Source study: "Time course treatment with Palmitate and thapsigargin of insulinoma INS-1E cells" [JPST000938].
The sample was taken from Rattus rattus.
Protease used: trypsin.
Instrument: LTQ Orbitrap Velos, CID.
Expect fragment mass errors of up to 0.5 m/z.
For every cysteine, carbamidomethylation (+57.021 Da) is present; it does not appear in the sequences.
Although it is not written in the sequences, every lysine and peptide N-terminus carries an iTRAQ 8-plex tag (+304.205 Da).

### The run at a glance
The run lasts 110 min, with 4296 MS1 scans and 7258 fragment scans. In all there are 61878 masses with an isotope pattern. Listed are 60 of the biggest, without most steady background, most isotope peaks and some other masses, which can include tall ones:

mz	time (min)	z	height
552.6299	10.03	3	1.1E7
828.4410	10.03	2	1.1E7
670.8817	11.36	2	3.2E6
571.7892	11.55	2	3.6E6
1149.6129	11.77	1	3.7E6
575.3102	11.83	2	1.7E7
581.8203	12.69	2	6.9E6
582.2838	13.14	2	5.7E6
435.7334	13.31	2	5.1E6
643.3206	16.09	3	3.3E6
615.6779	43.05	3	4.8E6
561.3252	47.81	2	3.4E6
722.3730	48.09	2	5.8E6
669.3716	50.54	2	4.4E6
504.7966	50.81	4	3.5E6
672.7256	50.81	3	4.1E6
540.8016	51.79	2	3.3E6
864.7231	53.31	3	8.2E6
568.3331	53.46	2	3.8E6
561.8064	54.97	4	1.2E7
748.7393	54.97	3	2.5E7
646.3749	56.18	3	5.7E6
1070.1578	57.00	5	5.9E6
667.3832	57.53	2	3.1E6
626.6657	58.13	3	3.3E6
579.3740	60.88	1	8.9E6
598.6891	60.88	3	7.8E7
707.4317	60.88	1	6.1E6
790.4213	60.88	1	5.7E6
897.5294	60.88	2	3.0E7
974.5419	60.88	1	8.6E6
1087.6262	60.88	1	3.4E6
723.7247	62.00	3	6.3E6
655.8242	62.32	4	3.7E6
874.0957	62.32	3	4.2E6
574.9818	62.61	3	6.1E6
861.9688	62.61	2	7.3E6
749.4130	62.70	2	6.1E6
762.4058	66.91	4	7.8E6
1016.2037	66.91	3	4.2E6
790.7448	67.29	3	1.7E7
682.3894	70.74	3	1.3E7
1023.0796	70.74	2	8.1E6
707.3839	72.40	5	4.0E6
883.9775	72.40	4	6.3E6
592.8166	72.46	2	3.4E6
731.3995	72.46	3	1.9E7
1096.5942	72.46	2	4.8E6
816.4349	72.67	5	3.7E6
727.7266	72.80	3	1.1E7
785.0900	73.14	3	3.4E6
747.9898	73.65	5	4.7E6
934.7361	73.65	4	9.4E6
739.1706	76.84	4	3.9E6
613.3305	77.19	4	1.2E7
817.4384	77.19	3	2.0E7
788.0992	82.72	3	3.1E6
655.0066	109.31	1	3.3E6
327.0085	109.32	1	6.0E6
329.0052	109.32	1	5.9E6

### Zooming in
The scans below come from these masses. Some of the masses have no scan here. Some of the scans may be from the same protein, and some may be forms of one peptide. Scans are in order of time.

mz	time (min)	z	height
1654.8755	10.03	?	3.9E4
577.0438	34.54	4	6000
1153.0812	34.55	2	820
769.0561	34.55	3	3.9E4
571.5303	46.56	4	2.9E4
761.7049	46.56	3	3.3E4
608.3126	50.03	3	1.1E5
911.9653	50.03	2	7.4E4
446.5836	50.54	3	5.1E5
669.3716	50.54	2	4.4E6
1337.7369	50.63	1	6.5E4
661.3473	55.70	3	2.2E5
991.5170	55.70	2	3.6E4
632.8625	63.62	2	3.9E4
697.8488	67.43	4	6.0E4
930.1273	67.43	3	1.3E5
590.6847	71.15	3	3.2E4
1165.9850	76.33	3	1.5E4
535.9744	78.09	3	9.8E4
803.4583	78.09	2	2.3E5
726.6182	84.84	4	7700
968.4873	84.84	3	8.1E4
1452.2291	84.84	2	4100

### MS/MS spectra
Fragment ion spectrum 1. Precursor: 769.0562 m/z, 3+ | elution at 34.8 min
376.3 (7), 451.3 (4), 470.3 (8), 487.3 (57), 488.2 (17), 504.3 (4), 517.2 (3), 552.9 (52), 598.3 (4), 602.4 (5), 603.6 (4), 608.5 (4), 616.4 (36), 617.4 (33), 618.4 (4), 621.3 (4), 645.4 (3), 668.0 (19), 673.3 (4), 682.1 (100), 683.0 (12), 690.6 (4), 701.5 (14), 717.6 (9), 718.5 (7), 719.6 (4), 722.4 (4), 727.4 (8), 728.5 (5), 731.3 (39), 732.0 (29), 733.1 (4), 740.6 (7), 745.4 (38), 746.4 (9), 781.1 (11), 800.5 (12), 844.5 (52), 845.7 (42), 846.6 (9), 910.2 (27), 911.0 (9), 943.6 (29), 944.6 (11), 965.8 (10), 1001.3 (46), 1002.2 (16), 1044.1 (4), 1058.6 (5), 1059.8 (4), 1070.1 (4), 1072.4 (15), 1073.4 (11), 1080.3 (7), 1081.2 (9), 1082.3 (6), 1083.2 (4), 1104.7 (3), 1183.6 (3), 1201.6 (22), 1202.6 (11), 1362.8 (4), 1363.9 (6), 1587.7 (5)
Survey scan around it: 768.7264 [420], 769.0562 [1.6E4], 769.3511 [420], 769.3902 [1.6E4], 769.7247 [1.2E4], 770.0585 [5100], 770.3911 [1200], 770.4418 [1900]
Interpreted peaks:
b1	376.3
y4-NH3	470.3
y4	487.3
y4 13C	488.2
b8++	552.9
y5-H2O	598.3
b3-NH3	602.4
b9-H2O++	608.5
y5	616.4
b10++	682.1
a4	690.6
b4-NH3	701.5
b4	718.5
b4 13C	719.6
b11-H2O++	722.4
y6-H2O	727.4
y6-H2O 13C	728.5
b11++	731.3
y6	745.4
y6 13C	746.4
b12++	781.1
y7	844.5
b14++	910.2
y8	943.6
y8 13C	944.6
y17++	965.8
b8	1104.7
y10	1201.6
y10 13C	1202.6
b10	1362.8
y14	1587.7
Best candidate: ASRVPSSDEEVVEEPQSR, secure
Source protein: Tankyrase 1 binding protein 1 (Tnks1bp1, D3ZF26, Rattus norvegicus)

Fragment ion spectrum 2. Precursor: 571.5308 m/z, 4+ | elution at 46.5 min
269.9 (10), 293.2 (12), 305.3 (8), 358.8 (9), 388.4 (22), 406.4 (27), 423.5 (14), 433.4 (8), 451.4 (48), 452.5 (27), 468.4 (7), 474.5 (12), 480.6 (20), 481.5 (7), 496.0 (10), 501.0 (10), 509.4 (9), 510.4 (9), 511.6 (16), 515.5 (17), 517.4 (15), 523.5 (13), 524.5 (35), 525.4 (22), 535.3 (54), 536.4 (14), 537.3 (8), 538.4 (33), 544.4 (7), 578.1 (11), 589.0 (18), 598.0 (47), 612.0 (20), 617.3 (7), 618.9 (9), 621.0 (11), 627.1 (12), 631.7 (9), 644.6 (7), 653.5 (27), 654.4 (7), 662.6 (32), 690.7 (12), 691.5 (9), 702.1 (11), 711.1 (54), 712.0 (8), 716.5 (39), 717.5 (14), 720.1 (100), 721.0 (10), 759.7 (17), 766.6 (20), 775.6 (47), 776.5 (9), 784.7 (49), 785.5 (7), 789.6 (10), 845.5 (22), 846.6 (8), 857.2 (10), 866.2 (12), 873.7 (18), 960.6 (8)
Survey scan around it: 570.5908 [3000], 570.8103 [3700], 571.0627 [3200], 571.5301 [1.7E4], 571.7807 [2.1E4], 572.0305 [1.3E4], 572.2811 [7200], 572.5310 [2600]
Interpreted peaks:
y2++	269.9
b1	406.4
y1-H2O	433.4
y1	451.4
y6++	496.0
y7++	524.5
y2	538.4
y8++	598.0
b7++	618.9
y3	653.5
y3 13C	654.4
y9++	662.6
b3	716.5
b3 13C	717.5
y10++	720.1
b10++	759.7
y4	766.6
y11++	784.7
b4	845.5
b4 13C	846.6
y12++	866.2
b12++	873.7
b5	960.6
Best candidate: TFYEDEM(+15.99)GSHLDSK, secure
Source protein: A kinase (PRKA) anchor protein 8-like (Akap8l, A0A9K3Y6N0, Rattus norvegicus)

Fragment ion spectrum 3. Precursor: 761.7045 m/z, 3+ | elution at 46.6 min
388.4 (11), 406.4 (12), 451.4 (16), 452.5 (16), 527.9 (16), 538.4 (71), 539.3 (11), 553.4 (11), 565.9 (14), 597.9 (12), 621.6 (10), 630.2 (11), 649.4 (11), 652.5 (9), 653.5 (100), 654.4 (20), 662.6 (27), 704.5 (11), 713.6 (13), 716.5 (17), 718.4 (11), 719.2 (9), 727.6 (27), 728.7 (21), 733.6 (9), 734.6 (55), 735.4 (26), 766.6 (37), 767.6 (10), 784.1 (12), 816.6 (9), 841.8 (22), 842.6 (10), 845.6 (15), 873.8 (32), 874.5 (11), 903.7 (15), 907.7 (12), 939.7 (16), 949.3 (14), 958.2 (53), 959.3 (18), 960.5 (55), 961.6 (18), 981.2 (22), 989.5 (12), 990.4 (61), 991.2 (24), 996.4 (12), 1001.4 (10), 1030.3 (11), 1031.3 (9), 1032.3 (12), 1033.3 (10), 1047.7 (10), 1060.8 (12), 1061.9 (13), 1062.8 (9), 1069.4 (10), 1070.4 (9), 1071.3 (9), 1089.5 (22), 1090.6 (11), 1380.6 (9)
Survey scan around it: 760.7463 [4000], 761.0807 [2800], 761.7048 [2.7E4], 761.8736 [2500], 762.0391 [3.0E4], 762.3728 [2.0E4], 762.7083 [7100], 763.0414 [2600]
Same neutral mass as scan 2, at another charge and at about the same time. Shared peaks include scan 2's b5, b12++, y1, y2, y3, y4, y8++ and y9++.
Interpreted peaks:
b1	406.4
y1	451.4
y5++	452.5
y2	538.4
y2 13C	539.3
b2	553.4
y8++	597.9
y3	653.5
y3 13C	654.4
y9++	662.6
b3	716.5
y4	766.6
y4 13C	767.6
b4	845.6
b12++	873.8
y5	903.7
y13++	939.7
b5	960.5
b5 13C	961.6
y7	1047.7
b6	1089.5
b6 13C	1090.6
b9	1380.6
Best candidate: TFYEDEM(+15.99)GSHLDSK, secure
Source protein: A kinase (PRKA) anchor protein 8-like (Akap8l, A0A9K3Y6N0, Rattus norvegicus)

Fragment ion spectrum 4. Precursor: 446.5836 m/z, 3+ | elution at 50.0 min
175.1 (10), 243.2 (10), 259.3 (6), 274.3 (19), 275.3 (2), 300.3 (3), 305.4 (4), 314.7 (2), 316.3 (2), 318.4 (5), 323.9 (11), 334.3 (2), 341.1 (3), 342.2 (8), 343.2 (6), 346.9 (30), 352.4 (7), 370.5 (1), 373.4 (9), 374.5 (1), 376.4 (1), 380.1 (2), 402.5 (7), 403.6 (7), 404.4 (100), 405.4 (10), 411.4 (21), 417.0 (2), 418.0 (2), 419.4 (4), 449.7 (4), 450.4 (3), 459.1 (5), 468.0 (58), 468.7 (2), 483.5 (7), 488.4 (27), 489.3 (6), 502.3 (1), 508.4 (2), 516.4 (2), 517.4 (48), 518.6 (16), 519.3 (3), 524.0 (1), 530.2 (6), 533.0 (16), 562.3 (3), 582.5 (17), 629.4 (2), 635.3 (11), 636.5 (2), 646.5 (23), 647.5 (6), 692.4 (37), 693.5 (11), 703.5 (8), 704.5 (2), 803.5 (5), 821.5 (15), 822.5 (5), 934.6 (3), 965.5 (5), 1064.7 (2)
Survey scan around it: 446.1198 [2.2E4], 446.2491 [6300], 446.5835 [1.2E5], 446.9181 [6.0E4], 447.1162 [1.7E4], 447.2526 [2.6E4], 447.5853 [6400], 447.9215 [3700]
Interpreted peaks:
y1	175.1
y2	274.3
y5++	318.4
b3++	323.9
y6++	346.9
b4++	352.4
y3	373.4
y3 13C	374.5
b1	404.4
b1 13C	405.4
y7++	411.4
y8++	468.0
b6++	483.5
y4	488.4
y4 13C	489.3
b2	517.4
b2 13C	518.6
b7++	533.0
b8++	582.5
y5	635.3
y5 13C	636.5
b3	646.5
b3 13C	647.5
y6	692.4
y6 13C	693.5
b4	703.5
b4 13C	704.5
y7-H2O	803.5
y7	821.5
y7 13C	822.5
y8	934.6
b6	965.5
b7	1064.7
Best candidate: VLEGM(+15.99)DVVR, secure
Source protein: Peptidyl-prolyl cis-trans isomerase B (Ppib, P24368, Rattus norvegicus)

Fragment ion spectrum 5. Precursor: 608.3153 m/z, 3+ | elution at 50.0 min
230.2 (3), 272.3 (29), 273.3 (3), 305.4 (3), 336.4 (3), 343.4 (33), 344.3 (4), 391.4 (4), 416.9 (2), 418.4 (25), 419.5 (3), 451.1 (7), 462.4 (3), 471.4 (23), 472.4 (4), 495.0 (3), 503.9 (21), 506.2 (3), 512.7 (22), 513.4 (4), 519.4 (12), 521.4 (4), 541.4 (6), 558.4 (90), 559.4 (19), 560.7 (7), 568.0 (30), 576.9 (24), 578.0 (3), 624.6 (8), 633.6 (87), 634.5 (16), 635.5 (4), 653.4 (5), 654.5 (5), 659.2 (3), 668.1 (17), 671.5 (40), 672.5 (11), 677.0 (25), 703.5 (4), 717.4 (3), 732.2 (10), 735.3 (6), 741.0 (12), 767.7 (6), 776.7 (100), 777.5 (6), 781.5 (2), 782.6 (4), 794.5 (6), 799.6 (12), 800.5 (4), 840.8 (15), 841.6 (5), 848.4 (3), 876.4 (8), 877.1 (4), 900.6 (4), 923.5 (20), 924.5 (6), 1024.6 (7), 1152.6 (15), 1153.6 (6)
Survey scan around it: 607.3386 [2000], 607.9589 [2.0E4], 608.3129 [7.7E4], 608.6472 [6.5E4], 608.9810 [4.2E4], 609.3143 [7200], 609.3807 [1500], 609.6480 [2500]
Interpreted peaks:
y2	272.3
y6++	336.4
y3	343.4
b1	418.4
b1 13C	419.5
y8++	451.1
y4	471.4
y4 13C	472.4
b6-H2O++	503.9
b6++	512.7
b2	519.4
y5-NH3	541.4
y5	558.4
y5 13C	559.4
b7-H2O++	568.0
b7++	576.9
b8-H2O++	624.6
b8++	633.6
b9-H2O++	668.1
y6	671.5
y6 13C	672.5
b9++	677.0
y12++	703.5
b10-H2O++	732.2
b10++	741.0
b11++	776.7
y7-H2O	781.5
b4	794.5
y7	799.6
y7 13C	800.5
y8	900.6
b5	923.5
b5 13C	924.5
b6	1024.6
b7	1152.6
b7 13C	1153.6
Best candidate: LTDCETQLSQAPR, secure
Source protein: Fatty-acid amide hydrolase 1 (Faah, P97612, Rattus norvegicus)

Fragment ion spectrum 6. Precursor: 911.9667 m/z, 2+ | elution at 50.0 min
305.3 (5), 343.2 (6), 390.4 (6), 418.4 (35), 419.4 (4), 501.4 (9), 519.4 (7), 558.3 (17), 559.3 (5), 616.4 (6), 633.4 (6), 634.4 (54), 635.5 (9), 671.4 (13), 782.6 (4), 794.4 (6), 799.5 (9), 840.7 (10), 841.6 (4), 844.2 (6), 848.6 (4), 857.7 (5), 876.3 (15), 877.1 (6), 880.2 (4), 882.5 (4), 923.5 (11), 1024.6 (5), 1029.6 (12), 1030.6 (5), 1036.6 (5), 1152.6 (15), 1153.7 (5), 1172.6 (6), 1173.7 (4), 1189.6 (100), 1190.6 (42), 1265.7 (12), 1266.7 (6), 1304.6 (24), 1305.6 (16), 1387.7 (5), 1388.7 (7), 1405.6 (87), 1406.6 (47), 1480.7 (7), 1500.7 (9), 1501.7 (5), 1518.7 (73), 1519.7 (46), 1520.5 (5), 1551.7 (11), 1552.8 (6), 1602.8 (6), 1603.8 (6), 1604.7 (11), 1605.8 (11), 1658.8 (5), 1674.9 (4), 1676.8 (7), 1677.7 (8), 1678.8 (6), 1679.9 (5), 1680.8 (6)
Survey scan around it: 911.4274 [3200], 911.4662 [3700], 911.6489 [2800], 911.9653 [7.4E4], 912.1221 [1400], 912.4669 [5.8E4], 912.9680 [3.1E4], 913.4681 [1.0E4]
Same neutral mass as scan 5, in a different charge state and at about the same time. Shared peaks include that scan's b4, b5, b6, b7, y3, y5, y6 and y7.
Interpreted peaks:
y3	343.2
a1	390.4
b1	418.4
b1 13C	419.4
b2-H2O	501.4
b2	519.4
y5	558.3
y5 13C	559.3
b3-H2O	616.4
b3	634.4
b3 13C	635.5
y6	671.4
y7-NH3	782.6
b4	794.4
y7	799.5
y8-H2O	882.5
b5	923.5
b6	1024.6
y9	1029.6
y9 13C	1030.6
b7	1152.6
b7 13C	1153.7
y10-NH3	1172.6
y10-NH3 13C	1173.7
y10	1189.6
y10 13C	1190.6
b8	1265.7
b8 13C	1266.7
y11	1304.6
y11 13C	1305.6
y12-H2O	1387.7
y12-NH3	1388.7
y12	1405.6
y12 13C	1406.6
b10	1480.7
b11	1551.7
b11 13C	1552.8
Best candidate: LTDCETQLSQAPR, secure
Source protein: Fatty-acid amide hydrolase 1 (Faah, P97612, Rattus norvegicus)

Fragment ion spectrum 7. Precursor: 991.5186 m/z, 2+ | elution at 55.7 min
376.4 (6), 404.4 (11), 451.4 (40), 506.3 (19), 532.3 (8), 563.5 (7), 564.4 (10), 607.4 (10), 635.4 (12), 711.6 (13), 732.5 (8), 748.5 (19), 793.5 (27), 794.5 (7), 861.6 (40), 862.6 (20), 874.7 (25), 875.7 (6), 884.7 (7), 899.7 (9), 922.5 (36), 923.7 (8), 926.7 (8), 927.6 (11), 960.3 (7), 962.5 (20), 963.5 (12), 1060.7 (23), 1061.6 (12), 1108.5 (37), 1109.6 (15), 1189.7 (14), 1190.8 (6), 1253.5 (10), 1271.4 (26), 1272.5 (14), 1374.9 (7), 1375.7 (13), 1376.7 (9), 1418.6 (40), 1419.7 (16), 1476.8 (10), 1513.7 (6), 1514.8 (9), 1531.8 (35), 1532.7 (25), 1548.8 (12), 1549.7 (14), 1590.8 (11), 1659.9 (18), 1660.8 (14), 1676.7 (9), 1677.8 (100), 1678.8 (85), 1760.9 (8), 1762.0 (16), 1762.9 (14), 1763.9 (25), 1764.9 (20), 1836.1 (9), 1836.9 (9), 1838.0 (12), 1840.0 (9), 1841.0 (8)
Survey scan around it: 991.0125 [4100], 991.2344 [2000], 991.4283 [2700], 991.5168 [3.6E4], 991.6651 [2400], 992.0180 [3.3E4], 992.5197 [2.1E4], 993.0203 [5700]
Interpreted peaks:
y1	451.4
b2	506.3
y2	564.4
b3	607.4
y3	711.6
b5	793.5
b5 13C	794.5
y4	874.7
y4 13C	875.7
b6	922.5
b6 13C	923.7
b7-NH3	962.5
b7-NH3 13C	963.5
y6	1060.7
y6 13C	1061.6
b8	1108.5
b8 13C	1109.6
y7	1189.7
y7 13C	1190.8
b9-H2O	1253.5
b9	1271.4
b9 13C	1272.5
y9	1375.7
y9 13C	1376.7
b10	1418.6
b10 13C	1419.7
y10	1476.8
b11-H2O	1513.7
b11-NH3	1514.8
b11	1531.8
b11 13C	1532.7
y11	1590.8
Best candidate: SNTGEEGEYFLK, secure
Source protein: NOVA alternative splicing regulator 2 (Nova2, F1M4H5, Rattus norvegicus)

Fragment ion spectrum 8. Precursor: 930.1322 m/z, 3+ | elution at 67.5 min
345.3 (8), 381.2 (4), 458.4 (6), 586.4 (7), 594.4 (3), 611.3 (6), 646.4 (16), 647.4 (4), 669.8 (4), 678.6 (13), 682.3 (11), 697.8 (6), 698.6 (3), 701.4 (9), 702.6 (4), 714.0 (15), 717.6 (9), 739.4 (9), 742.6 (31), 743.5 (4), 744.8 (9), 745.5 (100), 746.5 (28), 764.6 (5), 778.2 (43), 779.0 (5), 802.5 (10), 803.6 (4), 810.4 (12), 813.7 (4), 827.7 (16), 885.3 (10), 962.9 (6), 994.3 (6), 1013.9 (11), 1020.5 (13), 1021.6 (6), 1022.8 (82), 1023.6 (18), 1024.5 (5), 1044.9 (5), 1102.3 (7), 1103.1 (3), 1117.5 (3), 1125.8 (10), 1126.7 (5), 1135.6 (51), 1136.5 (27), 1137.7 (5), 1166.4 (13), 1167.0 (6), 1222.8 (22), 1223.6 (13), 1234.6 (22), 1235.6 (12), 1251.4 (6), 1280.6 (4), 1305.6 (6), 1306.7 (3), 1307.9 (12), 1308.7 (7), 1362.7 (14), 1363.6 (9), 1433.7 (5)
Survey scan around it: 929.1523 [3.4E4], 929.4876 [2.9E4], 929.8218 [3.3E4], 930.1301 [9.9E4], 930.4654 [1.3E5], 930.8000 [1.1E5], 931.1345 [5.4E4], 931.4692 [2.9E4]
Interpreted peaks:
y3	345.3
y4	458.4
y5	586.4
b3	646.4
b3 13C	647.4
b10++	678.6
y12++	682.3
y6	701.4
y6 13C	702.6
b11++	714.0
y13++	717.6
b12++	742.6
b4	745.5
b4 13C	746.5
b13++	778.2
y7	802.5
y7 13C	803.6
b14++	827.7
b15++	885.3
b16++	994.3
y8	1020.5
y8 13C	1021.6
y19++	1022.8
b18++	1102.3
y9-H2O	1117.5
y9	1135.6
y9 13C	1136.5
b19++	1166.4
b20++	1222.8
y10	1234.6
y10 13C	1235.6
y11	1305.6
y11 13C	1306.7
b22++	1307.9
y12	1362.7
y12 13C	1363.6
y13	1433.7
Best candidate: GHFVPPGETEAGAVDW(+31.99)TDQLGLR, probable
Source protein: Tankyrase 1 binding protein 1 (Tnks1bp1, D3ZF26, Rattus norvegicus)

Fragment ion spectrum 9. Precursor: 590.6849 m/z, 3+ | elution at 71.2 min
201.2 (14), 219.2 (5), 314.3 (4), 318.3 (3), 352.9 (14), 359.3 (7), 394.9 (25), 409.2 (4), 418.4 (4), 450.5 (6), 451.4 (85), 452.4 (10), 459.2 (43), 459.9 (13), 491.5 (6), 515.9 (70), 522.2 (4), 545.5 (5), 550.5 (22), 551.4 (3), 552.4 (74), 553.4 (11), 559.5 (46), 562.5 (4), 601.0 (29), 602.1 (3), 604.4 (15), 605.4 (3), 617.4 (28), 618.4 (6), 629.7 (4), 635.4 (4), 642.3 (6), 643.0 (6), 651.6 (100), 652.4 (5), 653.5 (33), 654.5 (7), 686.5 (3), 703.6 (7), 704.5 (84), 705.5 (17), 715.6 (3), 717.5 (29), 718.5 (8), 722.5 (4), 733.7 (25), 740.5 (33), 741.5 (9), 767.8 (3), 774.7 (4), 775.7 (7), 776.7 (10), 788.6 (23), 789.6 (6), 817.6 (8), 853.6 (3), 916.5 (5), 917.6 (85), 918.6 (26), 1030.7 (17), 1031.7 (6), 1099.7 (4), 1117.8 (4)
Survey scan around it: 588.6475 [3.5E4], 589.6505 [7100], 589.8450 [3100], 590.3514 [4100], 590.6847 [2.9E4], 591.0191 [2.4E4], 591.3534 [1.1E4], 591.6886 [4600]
Interpreted peaks:
b5++	394.9
b6-H2O++	450.5
y1	451.4
y1 13C	452.4
b6++	459.2
b2	491.5
b7++	515.9
b8-H2O++	550.5
y2	552.4
y2 13C	553.4
b8++	559.5
b9-H2O++	601.0
b3	604.4
b3 13C	605.4
y3-H2O	635.4
b10-H2O++	651.6
y3	653.5
y3 13C	654.5
b4	717.5
b4 13C	718.5
y4-H2O	722.5
y4	740.5
y4 13C	741.5
b5	788.6
b5 13C	789.6
y5	853.6
b6	917.6
b6 13C	918.6
b7	1030.7
b7 13C	1031.7
b8-H2O	1099.7
b8	1117.8
Best candidate: DALLAELSTTK, secure
Source protein: Early endosome antigen 1 (Eea1, A0A8I6AIN6, Rattus norvegicus)

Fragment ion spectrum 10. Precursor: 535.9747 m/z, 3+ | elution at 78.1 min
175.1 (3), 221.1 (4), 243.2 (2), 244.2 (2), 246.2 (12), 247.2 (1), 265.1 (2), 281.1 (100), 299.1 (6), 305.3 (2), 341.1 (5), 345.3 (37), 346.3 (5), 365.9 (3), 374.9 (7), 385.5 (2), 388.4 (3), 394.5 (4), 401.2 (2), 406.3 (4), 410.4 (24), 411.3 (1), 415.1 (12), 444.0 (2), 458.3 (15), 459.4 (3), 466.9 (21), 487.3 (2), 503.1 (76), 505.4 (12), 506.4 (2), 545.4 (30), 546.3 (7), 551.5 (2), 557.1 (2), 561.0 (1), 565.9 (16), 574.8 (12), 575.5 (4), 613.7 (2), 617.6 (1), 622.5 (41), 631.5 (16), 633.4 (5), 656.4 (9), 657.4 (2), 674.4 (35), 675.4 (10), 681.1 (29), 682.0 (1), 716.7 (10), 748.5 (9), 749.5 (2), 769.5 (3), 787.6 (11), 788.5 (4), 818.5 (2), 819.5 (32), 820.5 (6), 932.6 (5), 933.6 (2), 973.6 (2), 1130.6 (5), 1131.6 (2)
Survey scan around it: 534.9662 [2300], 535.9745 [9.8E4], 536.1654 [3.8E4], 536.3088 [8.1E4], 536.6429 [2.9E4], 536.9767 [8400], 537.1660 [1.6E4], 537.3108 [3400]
Interpreted peaks:
y1	175.1
y2	246.2
y3	345.3
y7-H2O++	385.5
y7++	394.5
b1	406.3
b5++	410.4
y4	458.3
y4 13C	459.4
b6++	466.9
b2	505.4
b2 13C	506.4
y5	545.4
y5 13C	546.3
b8-H2O++	565.9
b8++	574.8
b9-H2O++	622.5
b9++	631.5
b3	633.4
y6-H2O	656.4
y6	674.4
y6 13C	675.4
b10++	681.1
b11++	716.7
b4	748.5
b4 13C	749.5
y7-H2O	769.5
y7	787.6
y7 13C	788.5
b5	819.5
b5 13C	820.5
b6	932.6
b6 13C	933.6
y9	973.6
b8-H2O	1130.6
b8-H2O 13C	1131.6
Best candidate: TVQDALESLVAR, secure
Source protein: Ubiquitin carboxyl-terminal hydrolase 10 (Usp10, Q3KR59, Rattus norvegicus)

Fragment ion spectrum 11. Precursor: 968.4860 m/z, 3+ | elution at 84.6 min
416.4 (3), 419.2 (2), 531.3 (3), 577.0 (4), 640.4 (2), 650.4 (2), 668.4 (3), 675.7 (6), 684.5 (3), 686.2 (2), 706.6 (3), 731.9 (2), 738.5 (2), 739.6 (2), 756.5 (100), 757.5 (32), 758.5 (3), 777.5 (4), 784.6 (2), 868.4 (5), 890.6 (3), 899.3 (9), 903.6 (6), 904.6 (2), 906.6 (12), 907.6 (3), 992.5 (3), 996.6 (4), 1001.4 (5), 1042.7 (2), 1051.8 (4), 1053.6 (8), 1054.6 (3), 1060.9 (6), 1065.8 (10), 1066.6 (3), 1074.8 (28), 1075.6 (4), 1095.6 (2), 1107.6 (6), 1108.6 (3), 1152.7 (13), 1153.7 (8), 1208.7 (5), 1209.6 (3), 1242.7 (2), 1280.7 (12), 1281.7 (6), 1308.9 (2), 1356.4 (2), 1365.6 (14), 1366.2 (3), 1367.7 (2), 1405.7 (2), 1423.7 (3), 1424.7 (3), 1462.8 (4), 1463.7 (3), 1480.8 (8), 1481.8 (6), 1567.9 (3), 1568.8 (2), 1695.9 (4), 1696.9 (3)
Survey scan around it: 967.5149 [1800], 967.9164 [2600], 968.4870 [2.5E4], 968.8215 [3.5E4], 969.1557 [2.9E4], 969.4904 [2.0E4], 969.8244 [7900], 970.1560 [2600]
Interpreted peaks:
y3	416.4
b1	419.2
y4	531.3
b4	706.6
y6-H2O	738.5
y6	756.5
y6 13C	757.5
b5	777.5
b12++	784.6
b14++	899.3
y7	903.6
y7 13C	904.6
b6	906.6
b6 13C	907.6
b7	1053.6
b7 13C	1054.6
b17-H2O++	1065.8
b17++	1074.8
y9	1107.6
y9 13C	1108.6
b8	1152.7
b8 13C	1153.7
y10	1208.7
y10 13C	1209.6
b9	1280.7
b9 13C	1281.7
b22-H2O++	1356.4
b22++	1365.6
b10	1367.7
y12-H2O	1405.7
y12	1423.7
y12 13C	1424.7
b11-H2O	1462.8
b11-H2O 13C	1463.7
b11	1480.8
b11 13C	1481.8
b12	1567.9
b12 13C	1568.8
b13	1695.9
b13 13C	1696.9
Best candidate: NSSLAEFVQSLSQTM(+15.99)GFPQDQIR, secure
Source protein: Ubiquitin carboxyl-terminal hydrolase 7 (Usp7, Q4VSI4, Rattus norvegicus)

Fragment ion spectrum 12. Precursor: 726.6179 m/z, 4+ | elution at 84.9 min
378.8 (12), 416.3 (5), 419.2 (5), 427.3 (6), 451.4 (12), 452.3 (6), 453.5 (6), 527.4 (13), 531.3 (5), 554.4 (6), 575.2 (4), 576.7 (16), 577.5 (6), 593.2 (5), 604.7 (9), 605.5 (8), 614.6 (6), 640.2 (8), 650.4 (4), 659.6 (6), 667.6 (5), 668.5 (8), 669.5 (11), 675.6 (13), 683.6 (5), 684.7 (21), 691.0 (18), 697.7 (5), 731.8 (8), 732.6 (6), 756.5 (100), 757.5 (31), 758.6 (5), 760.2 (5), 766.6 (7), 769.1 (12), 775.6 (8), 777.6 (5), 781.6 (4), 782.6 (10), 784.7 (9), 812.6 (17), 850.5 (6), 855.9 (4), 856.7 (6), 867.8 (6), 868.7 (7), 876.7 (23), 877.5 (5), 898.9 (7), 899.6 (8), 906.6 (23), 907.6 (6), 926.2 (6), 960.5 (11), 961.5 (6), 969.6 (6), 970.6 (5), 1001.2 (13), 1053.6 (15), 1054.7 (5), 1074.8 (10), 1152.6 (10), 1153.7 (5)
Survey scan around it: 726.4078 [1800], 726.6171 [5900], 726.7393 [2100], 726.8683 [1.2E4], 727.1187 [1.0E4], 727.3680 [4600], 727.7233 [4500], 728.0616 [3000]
The same neutral mass as scan 11, in a different charge state and at about the same time. Recurring here: that scan's b6, b7, b8, b12++, b17++, y3, y4 and y6.
Interpreted peaks:
y6++	378.8
y3	416.3
b1	419.2
b7++	527.4
y4	531.3
y6	756.5
y6 13C	757.5
y13++	769.1
b5	777.6
b12++	784.7
y14++	812.6
y15++	876.7
b6	906.6
b6 13C	907.6
y16++	926.2
y8	960.5
y8 13C	961.5
b16++	1001.2
b7	1053.6
b7 13C	1054.7
b17++	1074.8
b8	1152.6
b8 13C	1153.7
Best candidate: NSSLAEFVQSLSQTM(+15.99)GFPQDQIR, secure
Source protein: Ubiquitin carboxyl-terminal hydrolase 7 (Usp7, Q4VSI4, Rattus norvegicus)

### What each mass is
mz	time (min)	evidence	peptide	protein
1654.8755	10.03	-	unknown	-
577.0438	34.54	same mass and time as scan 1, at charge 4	ASRVPSSDEEVVEEPQSR	Tnks1bp1
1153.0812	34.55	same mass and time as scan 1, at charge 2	ASRVPSSDEEVVEEPQSR	Tnks1bp1
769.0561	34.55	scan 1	ASRVPSSDEEVVEEPQSR	Tnks1bp1
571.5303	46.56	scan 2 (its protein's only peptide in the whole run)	TFYEDEM(+15.99)GSHLDSK	Akap8l (rests on one peptide)
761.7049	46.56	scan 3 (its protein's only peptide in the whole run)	TFYEDEM(+15.99)GSHLDSK	Akap8l (rests on one peptide)
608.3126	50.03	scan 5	LTDCETQLSQAPR	Faah
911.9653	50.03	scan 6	LTDCETQLSQAPR	Faah
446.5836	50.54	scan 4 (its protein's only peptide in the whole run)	VLEGM(+15.99)DVVR	Ppib (rests on one peptide)
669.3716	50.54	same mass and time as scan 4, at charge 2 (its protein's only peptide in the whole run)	VLEGM(+15.99)DVVR	Ppib (rests on one peptide)
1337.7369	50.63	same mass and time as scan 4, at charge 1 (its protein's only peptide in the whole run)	VLEGM(+15.99)DVVR	Ppib (rests on one peptide)
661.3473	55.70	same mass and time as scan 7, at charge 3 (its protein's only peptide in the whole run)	SNTGEEGEYFLK	Nova2 (rests on one peptide)
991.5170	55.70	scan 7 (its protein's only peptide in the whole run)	SNTGEEGEYFLK	Nova2 (rests on one peptide)
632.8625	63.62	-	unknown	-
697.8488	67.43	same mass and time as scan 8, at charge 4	GHFVPPGETEAGAVDW(+31.99)TDQLGLR	Tnks1bp1
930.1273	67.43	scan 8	GHFVPPGETEAGAVDW(+31.99)TDQLGLR	Tnks1bp1
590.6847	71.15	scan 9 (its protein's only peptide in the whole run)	DALLAELSTTK	Eea1 (rests on one peptide)
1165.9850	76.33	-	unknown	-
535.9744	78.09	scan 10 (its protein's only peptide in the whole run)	TVQDALESLVAR	Usp10 (rests on one peptide)
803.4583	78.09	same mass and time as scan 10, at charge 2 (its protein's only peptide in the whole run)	TVQDALESLVAR	Usp10 (rests on one peptide)
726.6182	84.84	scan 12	NSSLAEFVQSLSQTM(+15.99)GFPQDQIR	Usp7
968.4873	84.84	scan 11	NSSLAEFVQSLSQTM(+15.99)GFPQDQIR	Usp7
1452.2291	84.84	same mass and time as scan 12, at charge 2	NSSLAEFVQSLSQTM(+15.99)GFPQDQIR	Usp7

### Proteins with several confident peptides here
- Scans 1 and 8: 2 peptides of Tankyrase 1 binding protein 1 (Tnks1bp1, D3ZF26, Rattus norvegicus). These scans cover residues 1133-1155 and 1591-1608 of its 1705 residues.